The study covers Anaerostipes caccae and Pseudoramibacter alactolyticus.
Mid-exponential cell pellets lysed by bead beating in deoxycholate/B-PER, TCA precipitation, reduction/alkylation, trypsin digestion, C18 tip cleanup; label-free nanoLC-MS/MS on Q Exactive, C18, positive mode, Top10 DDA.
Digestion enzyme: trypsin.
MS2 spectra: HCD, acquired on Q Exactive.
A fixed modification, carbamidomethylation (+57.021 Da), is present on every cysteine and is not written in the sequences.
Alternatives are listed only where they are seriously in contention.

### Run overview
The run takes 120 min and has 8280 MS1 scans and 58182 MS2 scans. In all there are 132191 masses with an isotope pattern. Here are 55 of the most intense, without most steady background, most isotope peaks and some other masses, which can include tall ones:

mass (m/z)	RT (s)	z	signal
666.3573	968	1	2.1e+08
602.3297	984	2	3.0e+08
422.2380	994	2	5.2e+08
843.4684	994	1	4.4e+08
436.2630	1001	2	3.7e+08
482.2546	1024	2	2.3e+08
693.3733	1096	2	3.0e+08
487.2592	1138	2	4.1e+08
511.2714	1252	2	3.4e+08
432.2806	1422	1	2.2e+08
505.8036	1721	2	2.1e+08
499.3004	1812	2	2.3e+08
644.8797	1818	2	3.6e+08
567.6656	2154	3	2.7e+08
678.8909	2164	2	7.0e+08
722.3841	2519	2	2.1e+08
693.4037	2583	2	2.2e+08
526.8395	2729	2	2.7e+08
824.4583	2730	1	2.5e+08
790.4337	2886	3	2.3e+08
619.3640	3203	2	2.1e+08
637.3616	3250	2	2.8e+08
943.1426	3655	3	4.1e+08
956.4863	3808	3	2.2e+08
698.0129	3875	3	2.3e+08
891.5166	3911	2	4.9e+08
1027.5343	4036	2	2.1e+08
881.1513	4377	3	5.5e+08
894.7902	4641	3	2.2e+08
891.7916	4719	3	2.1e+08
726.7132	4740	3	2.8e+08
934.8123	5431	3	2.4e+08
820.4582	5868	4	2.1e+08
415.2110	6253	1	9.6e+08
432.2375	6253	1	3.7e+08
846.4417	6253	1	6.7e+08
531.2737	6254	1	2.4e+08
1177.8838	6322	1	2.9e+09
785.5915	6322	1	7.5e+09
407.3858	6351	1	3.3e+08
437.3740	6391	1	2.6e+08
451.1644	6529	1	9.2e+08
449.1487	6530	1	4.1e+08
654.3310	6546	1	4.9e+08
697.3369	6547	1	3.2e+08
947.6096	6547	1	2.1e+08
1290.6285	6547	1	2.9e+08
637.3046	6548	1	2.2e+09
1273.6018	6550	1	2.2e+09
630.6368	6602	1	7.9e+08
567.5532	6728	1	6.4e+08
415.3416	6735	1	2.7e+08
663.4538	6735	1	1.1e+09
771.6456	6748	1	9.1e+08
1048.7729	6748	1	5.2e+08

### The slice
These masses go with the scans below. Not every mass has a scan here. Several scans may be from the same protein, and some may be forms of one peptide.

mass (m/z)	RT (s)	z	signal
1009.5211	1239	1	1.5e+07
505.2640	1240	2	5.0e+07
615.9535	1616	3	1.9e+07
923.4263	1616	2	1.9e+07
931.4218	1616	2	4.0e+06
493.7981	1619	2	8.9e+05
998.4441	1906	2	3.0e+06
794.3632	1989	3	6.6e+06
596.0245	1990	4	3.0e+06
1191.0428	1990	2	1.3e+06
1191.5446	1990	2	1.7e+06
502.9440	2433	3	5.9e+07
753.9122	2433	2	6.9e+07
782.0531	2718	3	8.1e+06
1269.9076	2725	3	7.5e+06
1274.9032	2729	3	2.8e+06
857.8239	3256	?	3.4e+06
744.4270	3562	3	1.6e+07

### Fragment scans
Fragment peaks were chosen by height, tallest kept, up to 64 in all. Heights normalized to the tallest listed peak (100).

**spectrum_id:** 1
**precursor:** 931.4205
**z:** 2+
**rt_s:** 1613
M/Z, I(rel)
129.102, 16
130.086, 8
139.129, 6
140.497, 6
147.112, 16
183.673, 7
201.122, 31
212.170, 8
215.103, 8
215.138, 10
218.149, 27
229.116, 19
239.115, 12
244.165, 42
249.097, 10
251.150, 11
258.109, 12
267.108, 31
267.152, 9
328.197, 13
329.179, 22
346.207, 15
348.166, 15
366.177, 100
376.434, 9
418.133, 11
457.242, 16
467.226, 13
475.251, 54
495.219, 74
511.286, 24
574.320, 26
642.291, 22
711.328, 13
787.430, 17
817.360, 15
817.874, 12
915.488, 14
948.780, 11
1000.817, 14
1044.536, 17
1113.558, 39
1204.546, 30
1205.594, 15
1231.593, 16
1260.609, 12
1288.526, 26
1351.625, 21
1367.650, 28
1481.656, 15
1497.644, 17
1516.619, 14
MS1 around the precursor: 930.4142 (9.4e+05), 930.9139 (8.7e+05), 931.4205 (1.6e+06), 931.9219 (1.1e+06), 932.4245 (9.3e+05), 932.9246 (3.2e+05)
Top hit: no peptide assigned

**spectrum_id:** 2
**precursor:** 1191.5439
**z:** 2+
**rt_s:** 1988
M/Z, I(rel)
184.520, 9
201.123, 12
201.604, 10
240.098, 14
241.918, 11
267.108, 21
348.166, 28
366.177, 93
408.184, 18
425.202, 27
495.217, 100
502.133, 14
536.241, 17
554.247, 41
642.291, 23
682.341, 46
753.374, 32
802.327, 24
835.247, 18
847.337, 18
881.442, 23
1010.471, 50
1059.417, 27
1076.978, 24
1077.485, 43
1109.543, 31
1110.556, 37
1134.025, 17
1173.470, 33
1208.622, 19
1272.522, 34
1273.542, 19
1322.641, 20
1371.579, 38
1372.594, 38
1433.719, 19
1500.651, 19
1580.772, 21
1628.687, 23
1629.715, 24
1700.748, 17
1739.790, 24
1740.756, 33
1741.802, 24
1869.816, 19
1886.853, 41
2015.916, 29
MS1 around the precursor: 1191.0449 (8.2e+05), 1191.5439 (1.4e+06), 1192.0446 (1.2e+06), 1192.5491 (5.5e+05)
Top hit: DIHEFCEQNVVEQAKEYDK via the M+1 peak
Conf.: 0.99
Protein: Acyl-CoA dehydrogenase, C-terminal domain protein (HMP0721_1528, E6MHP3)
Ions assigned: {"a2": 201.12, "internal HE": 267.11, "b3-H2O": 348.17, "b3": 366.18, "y3-NH3": 408.18, "y3": 425.20, "b4": 495.22, "y4-H2O": 536.24, "y4": 554.25, "b5": 642.29, "y5": 682.34, "y6": 753.37, "b6": 802.33, "y7": 881.44, "y8": 1010.47, "b8": 1059.42, "y17^2": 1076.98, "y17^2 13C": 1077.49, "y9": 1109.54, "y9 13C": 1110.56, "b9": 1173.47, "y10": 1208.62, "b10": 1272.52, "y11": 1322.64, "b11": 1371.58, "b11 13C": 1372.59, "y12-NH3": 1433.72, "b12": 1500.65, "b13": 1628.69, "y14": 1739.79, "y15-NH3": 1869.82, "y15": 1886.85, "y16": 2015.92}

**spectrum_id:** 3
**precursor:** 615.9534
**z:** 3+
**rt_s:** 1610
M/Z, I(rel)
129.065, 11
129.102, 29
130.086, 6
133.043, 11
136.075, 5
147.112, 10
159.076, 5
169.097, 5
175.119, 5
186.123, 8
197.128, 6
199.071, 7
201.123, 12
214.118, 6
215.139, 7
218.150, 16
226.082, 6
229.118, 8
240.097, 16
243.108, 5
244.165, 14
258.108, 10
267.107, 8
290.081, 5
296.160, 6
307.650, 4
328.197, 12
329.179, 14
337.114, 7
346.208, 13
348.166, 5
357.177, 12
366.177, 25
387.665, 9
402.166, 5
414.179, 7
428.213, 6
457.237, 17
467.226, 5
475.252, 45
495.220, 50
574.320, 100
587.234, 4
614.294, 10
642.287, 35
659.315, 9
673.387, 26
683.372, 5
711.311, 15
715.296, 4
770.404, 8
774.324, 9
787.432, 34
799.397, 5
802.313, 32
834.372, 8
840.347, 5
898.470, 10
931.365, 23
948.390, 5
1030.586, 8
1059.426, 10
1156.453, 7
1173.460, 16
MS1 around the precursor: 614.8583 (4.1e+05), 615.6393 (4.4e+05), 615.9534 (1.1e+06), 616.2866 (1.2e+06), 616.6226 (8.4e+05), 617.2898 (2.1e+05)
Top hit: DIHEFCEQNVVEQAK
Conf.: 0.99
Protein: Acyl-CoA dehydrogenase, C-terminal domain protein (HMP0721_1528, E6MHP3)
Ions assigned: {"y1-H2O": 129.10, "y1-NH3": 130.09, "imm(C(cam))": 133.04, "y1": 147.11, "internal NV-CO": 186.12, "a2": 201.12, "internal NV": 214.12, "y2": 218.15, "b2": 229.12, "internal EQ-H2O": 240.10, "internal QN": 243.11, "internal EQ": 258.11, "internal HE": 267.11, "internal CE": 290.08, "y3-H2O": 328.20, "y3-NH3": 329.18, "y3": 346.21, "b3-H2O": 348.17, "internal VEQ": 357.18, "b3": 366.18, "internal HEF": 414.18, "internal VEQA": 428.21, "y4-H2O": 457.24, "a4": 467.23, "y4": 475.25, "b4": 495.22, "y5": 574.32, "b9^2": 587.23, "a5": 614.29, "b5": 642.29, "y6": 673.39, "y7-NH3": 770.40, "a6": 774.32, "y7": 787.43, "b6": 802.31, "y8-NH3": 898.47, "b7": 931.37, "b8": 1059.43, "b9": 1173.46}

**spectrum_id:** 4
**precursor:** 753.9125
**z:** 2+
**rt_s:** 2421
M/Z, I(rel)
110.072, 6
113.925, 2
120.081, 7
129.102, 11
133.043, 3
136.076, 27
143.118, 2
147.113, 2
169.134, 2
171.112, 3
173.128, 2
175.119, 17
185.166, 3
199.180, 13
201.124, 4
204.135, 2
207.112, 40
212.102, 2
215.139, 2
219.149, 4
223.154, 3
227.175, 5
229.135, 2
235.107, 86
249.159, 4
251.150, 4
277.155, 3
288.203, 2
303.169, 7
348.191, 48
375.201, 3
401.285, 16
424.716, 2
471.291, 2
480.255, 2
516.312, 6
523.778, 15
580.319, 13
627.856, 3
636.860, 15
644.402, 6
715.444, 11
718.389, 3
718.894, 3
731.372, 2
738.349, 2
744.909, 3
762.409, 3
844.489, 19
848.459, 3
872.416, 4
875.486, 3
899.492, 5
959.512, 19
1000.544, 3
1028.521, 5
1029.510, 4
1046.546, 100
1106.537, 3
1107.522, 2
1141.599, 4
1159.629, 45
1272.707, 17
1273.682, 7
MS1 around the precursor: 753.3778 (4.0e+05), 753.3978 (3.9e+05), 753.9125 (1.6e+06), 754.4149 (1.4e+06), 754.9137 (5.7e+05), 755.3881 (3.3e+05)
Top hit: AYLISDEAKDLLR
Conf.: 0.99
Protein: Acyl-CoA dehydrogenase, C-terminal domain protein (HMP0721_1528, E6MHP3)
Ions assigned: {"imm(Y)": 136.08, "internal IS-CO": 173.13, "y1": 175.12, "internal LI-CO": 199.18, "internal IS": 201.12, "a2": 207.11, "internal LI": 227.18, "b2": 235.11, "internal YL-CO": 249.16, "internal YL": 277.16, "y2": 288.20, "b3": 348.19, "y3": 401.29, "y8^2": 480.26, "y4": 516.31, "y9^2": 523.78, "y10^2": 580.32, "y11-H2O^2": 627.86, "y11^2": 636.86, "y5": 644.40, "y6": 715.44, "y12^2": 718.39, "y12^2 13C": 718.89, "precursor-H2O^2": 744.91, "y7": 844.49, "y8": 959.51, "y9-NH3": 1029.51, "y9": 1046.55, "b10": 1106.54, "y10": 1159.63, "y11": 1272.71}

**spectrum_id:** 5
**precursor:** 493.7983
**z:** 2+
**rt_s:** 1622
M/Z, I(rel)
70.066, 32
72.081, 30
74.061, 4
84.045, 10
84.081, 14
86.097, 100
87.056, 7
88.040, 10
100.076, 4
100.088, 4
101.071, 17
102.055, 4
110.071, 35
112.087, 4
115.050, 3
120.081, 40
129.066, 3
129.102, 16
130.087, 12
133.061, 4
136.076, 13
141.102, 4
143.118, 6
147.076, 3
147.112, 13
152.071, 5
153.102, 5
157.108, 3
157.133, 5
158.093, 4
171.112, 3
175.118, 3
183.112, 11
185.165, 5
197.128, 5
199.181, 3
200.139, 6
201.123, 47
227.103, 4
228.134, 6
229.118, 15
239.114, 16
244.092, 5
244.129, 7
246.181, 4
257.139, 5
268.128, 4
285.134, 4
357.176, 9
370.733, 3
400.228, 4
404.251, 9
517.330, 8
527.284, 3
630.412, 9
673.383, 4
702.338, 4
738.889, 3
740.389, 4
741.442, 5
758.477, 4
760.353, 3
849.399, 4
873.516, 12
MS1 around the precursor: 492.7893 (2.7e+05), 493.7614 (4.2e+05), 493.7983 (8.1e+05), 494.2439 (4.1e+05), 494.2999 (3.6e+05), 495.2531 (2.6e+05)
Top hit: LDQLLGTVK
Conf.: 0.99
Protein: Phenylacetate-coenzyme A ligase (paaK, E6MEZ0)
Ions assigned: {"imm(V)": 72.08, "imm(T)": 74.06, "imm(Q-NH3)": 84.05, "imm(K-NH3)": 84.08, "imm(L/I)": 86.10, "imm(D)": 88.04, "imm(Q)": 101.07, "y1-H2O": 129.10, "y1-NH3": 130.09, "internal LG-CO": 143.12, "y1": 147.11, "internal LG": 171.11, "a2": 201.12, "b2": 229.12, "internal DQ": 244.09, "y2": 246.18, "b3": 357.18, "y7-H2O^2": 370.73, "y4": 404.25, "y5": 517.33, "y6": 630.41, "y7-NH3": 741.44, "y7": 758.48}

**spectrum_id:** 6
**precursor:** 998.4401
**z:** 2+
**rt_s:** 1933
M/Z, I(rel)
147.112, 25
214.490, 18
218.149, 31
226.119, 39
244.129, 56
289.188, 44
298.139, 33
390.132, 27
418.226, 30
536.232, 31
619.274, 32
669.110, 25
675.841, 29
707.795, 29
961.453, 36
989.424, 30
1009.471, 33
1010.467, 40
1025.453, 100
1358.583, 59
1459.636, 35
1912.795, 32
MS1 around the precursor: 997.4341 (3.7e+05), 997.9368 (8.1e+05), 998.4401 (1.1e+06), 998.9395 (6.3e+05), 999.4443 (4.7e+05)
Top hit: EYDKTGEFPAEM(ox)YEAAK via the M+1 peak
Conf.: 0.90
Next best: EYDKTGEFP(ox)AEMYEAAK via the M+1 peak, probability 0.10
Protein: Acyl-CoA dehydrogenase, C-terminal domain protein (HMP0721_1528, E6MHP3)
Ions assigned (first sequence): {"y1": 147.11, "y2": 218.15, "internal DK": 244.13, "y3": 289.19, "internal PAE": 298.14, "b3-H2O": 390.13, "y4": 418.23, "b4": 536.23, "b5-H2O": 619.27, "b12^2": 707.80, "y9-CH4SO": 961.45, "precursor-NH3^2": 989.42, "y9": 1025.45, "y12": 1358.58, "y13": 1459.64}

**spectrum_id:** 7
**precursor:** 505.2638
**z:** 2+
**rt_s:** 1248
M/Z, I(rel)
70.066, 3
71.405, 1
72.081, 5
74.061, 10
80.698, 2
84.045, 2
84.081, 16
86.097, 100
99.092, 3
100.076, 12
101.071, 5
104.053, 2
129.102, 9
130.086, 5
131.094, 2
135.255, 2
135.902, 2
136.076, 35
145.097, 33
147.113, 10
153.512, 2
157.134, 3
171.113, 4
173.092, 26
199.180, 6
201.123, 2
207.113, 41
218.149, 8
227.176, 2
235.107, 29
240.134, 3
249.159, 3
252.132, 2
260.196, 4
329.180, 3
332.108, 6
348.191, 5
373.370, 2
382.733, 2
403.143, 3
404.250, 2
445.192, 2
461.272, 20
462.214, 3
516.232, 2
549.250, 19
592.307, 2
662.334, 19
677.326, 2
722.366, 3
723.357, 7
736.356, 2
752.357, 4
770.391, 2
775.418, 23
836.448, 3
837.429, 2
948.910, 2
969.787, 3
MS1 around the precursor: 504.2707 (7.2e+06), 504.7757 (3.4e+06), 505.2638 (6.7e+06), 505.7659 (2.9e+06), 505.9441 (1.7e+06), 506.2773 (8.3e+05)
Against scan 4, the neutral mass is about 497.30 Da lighter. The peaks in common include that scan's b2 and b3. Moved by the same mass: scan 4's y6 to 218.15 (y2 here), y8 to 462.21 (y4 here), y9 to 549.25 (y5 here), y10 to 662.33 (y6 here), y11 to 775.42 (y7 here).
Top hit: AYLISDEAK
Conf.: 0.99
Protein: Acyl-CoA dehydrogenase, C-terminal domain protein (HMP0721_1528, E6MHP3)
Ions assigned: {"imm(E-H2O)": 84.05, "imm(K-NH3)": 84.08, "imm(L/I)": 86.10, "y1-H2O": 129.10, "y1-NH3": 130.09, "imm(Y)": 136.08, "y1": 147.11, "internal LI-CO": 199.18, "y2-NH3": 201.12, "a2": 207.11, "y2": 218.15, "internal LI": 227.18, "b2": 235.11, "y3-H2O": 329.18, "internal SDE": 332.11, "b3": 348.19, "internal SDEA": 403.14, "y4-NH3": 445.19, "b4": 461.27, "y4": 462.21, "y5": 549.25, "y6": 662.33, "y7": 775.42}

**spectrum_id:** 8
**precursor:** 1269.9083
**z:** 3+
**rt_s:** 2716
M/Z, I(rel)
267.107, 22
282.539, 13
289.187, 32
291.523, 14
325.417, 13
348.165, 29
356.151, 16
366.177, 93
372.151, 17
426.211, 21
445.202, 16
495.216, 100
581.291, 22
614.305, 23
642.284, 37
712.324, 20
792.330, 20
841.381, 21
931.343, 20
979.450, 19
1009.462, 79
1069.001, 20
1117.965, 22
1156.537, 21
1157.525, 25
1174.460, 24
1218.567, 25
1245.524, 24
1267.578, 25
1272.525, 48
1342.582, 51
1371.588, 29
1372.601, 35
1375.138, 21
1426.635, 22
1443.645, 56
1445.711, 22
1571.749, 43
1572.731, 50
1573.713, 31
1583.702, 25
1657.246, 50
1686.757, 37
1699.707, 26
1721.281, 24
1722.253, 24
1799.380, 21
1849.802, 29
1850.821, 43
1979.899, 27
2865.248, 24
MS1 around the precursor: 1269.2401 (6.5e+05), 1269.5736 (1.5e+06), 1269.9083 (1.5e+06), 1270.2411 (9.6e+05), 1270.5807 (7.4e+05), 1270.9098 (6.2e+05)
Top hit: DIHEFCEQNVVEQAKEYDKTGEFPAEMYEAAK via the M+2 peak
Conf.: 0.99
Protein: Acyl-CoA dehydrogenase, C-terminal domain protein (HMP0721_1528, E6MHP3)
Ions assigned: {"internal HE": 267.11, "y3": 289.19, "b3-H2O": 348.17, "b3": 366.18, "internal EQN": 372.15, "internal EFPA": 445.20, "b4": 495.22, "y5": 581.29, "b5": 642.28, "y6": 712.32, "y7": 841.38, "b7": 931.34, "y9": 1009.46, "b18^2": 1117.97, "y10": 1156.54, "y22^2": 1267.58, "b10": 1272.53, "y12": 1342.58, "b11": 1371.59, "b11 13C": 1372.60, "y13-NH3": 1426.64, "y13": 1443.65, "y14": 1571.75, "y27-H2O^2": 1573.71, "y15": 1686.76, "b14": 1699.71, "y16": 1849.80}

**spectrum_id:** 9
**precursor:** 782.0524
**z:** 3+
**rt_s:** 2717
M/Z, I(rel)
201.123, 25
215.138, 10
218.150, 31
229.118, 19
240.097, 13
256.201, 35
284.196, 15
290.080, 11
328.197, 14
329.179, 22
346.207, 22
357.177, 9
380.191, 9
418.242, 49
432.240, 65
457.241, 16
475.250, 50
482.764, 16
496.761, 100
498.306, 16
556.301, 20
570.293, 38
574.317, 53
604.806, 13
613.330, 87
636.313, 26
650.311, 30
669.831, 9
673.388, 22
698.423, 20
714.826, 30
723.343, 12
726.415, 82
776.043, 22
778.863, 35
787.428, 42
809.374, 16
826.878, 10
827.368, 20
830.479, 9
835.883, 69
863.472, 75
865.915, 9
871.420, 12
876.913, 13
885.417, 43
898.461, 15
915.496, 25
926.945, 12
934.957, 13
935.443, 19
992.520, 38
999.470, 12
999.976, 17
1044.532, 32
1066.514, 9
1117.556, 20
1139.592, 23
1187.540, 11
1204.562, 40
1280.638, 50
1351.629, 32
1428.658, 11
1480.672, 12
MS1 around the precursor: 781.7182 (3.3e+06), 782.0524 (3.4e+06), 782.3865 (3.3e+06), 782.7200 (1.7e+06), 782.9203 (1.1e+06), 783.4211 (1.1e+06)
Top hit: DLLRDIHEFCEQNVVEQAK via the M+1 peak
Conf.: 0.99
Protein: Acyl-CoA dehydrogenase, C-terminal domain protein (HMP0721_1528, E6MHP3)
Ions assigned: {"a2": 201.12, "y2": 218.15, "b2": 229.12, "internal CE": 290.08, "y3-H2O": 328.20, "y3-NH3": 329.18, "y3": 346.21, "internal VEQ": 357.18, "internal IHE": 380.19, "b7^2": 432.24, "y4-H2O": 457.24, "y4": 475.25, "b8^2": 496.76, "b4": 498.31, "b9^2": 570.29, "y5": 574.32, "b5": 613.33, "b10^2": 650.31, "y6": 673.39, "a6": 698.42, "b11^2": 714.83, "b6": 726.42, "precursor-NH3^3": 776.04, "b12^2": 778.86, "y7": 787.43, "y13^2": 809.37, "b13-H2O^2": 826.88, "b13-NH3^2": 827.37, "b13^2": 835.88, "b7": 863.47, "y14^2": 865.92, "b14^2": 885.42, "y8-NH3": 898.46, "y8": 915.50, "b15^2": 934.96, "b8": 992.52, "b16^2": 999.47, "b16^2 13C": 999.98, "y9": 1044.53, "b9": 1139.59, "y10-NH3": 1187.54, "y10": 1204.56, "y11": 1351.63, "b11": 1428.66, "y12": 1480.67}

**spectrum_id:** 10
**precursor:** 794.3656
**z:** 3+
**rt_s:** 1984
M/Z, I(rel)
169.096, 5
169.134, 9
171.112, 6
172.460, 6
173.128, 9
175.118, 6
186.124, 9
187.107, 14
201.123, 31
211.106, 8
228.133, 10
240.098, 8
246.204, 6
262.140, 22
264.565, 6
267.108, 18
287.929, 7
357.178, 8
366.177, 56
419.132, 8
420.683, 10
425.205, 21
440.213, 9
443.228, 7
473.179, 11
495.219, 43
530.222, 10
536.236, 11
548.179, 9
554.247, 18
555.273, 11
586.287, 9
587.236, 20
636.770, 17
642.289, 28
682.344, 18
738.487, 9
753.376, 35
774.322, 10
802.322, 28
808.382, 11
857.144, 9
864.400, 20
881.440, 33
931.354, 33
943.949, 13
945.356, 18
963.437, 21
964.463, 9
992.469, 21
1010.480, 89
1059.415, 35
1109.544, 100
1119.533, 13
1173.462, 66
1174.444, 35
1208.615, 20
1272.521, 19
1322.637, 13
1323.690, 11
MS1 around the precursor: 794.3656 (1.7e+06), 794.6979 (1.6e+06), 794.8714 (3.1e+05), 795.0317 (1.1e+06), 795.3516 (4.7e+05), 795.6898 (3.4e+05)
Relative to scan 3, the neutral mass is about 535.24 Da heavier. The peaks in common include that scan's b3, b4, b5, b6, b7, b8, b9 and b9^2. Moved by the same mass: that scan's y1 to 682.34 (y5 here), y2 to 753.38 (y6 here), y3 to 881.44 (y7 here), y4 to 1010.48 (y8 here), y5 to 1109.54 (y9 here).
Top hit: DIHEFCEQNVVEQAKEYDK
Conf.: 0.99
Protein: Acyl-CoA dehydrogenase, C-terminal domain protein (HMP0721_1528, E6MHP3)
Ions assigned: {"a2": 201.12, "b2-H2O": 211.11, "y2": 262.14, "internal HE": 267.11, "internal VEQ": 357.18, "b3": 366.18, "y3": 425.21, "b4": 495.22, "b8^2": 530.22, "y4-H2O": 536.24, "y4": 554.25, "y9^2": 555.27, "b9^2": 587.24, "b10^2": 636.77, "b5": 642.29, "y5": 682.34, "y6": 753.38, "a6": 774.32, "b6": 802.32, "y7-NH3": 864.40, "y7": 881.44, "b7": 931.35, "y15^2": 943.95, "y8-H2O": 992.47, "y8": 1010.48, "b8": 1059.42, "y9": 1109.54, "b9": 1173.46, "y10": 1208.62, "b10": 1272.52, "y11": 1322.64}

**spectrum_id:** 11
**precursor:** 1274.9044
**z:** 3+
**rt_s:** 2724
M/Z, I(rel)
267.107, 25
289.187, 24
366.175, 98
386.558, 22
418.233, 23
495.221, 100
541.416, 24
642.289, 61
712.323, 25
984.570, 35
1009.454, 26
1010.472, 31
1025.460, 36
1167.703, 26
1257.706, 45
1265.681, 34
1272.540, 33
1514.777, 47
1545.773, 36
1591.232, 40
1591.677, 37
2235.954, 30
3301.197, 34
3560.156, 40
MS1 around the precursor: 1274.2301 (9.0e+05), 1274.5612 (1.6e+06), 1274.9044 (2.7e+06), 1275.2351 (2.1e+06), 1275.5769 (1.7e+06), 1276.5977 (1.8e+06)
Top hit: DIHEFCEQNVVEQAKEYDKTGEFP(ox)AEMYEAAK via the M+1 peak
Conf.: 0.50
Next best: DIHEFCEQNVVEQAKEYDKTGEFPAEM(ox)YEAAK via the M+1 peak, probability 0.35
Protein: Acyl-CoA dehydrogenase, C-terminal domain protein (HMP0721_1528, E6MHP3)
Ions assigned (first sequence): {"internal HE": 267.11, "y3": 289.19, "b3": 366.18, "y4": 418.23, "b4": 495.22, "b5": 642.29, "y6": 712.32, "y9": 1025.46, "b10": 1272.54}

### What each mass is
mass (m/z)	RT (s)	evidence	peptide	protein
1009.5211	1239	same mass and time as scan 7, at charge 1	AYLISDEAK	Acyl-CoA dehydrogenase, C-terminal domain protein (E6MHP3)
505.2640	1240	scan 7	AYLISDEAK	Acyl-CoA dehydrogenase, C-terminal domain protein (E6MHP3)
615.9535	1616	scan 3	DIHEFCEQNVVEQAK	Acyl-CoA dehydrogenase, C-terminal domain protein (E6MHP3)
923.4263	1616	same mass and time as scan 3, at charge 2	DIHEFCEQNVVEQAK	Acyl-CoA dehydrogenase, C-terminal domain protein (E6MHP3)
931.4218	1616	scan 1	unknown	-
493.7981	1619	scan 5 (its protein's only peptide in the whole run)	LDQLLGTVK	paaK (rests on one peptide)
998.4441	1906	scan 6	EYDKTGEFPAEM(ox)YEAAK via the M+1 peak (site uncertain)	Acyl-CoA dehydrogenase, C-terminal domain protein (E6MHP3)
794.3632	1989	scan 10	DIHEFCEQNVVEQAKEYDK	Acyl-CoA dehydrogenase, C-terminal domain protein (E6MHP3)
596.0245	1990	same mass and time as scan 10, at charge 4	DIHEFCEQNVVEQAKEYDK	Acyl-CoA dehydrogenase, C-terminal domain protein (E6MHP3)
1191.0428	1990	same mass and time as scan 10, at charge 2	DIHEFCEQNVVEQAKEYDK	Acyl-CoA dehydrogenase, C-terminal domain protein (E6MHP3)
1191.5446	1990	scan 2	DIHEFCEQNVVEQAKEYDK via the M+1 peak	Acyl-CoA dehydrogenase, C-terminal domain protein (E6MHP3)
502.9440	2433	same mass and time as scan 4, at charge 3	AYLISDEAKDLLR	Acyl-CoA dehydrogenase, C-terminal domain protein (E6MHP3)
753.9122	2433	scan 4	AYLISDEAKDLLR	Acyl-CoA dehydrogenase, C-terminal domain protein (E6MHP3)
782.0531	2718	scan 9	DLLRDIHEFCEQNVVEQAK via the M+1 peak	Acyl-CoA dehydrogenase, C-terminal domain protein (E6MHP3)
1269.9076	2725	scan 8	DIHEFCEQNVVEQAKEYDKTGEFPAEMYEAAK via the M+2 peak	Acyl-CoA dehydrogenase, C-terminal domain protein (E6MHP3)
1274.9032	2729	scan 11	DIHEFCEQNVVEQAKEYDKTGEFP(ox)AEMYEAAK via the M+1 peak (site uncertain)	Acyl-CoA dehydrogenase, C-terminal domain protein (E6MHP3)
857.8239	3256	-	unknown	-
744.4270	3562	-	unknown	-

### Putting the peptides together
- Scans 2, 3, 4, 6, 7, 8, 9, 10 and 11: 7 peptides of Acyl-CoA dehydrogenase, C-terminal domain protein (HMP0721_1528, E6MHP3). These scans cover residues 2-46 of its 380 residues.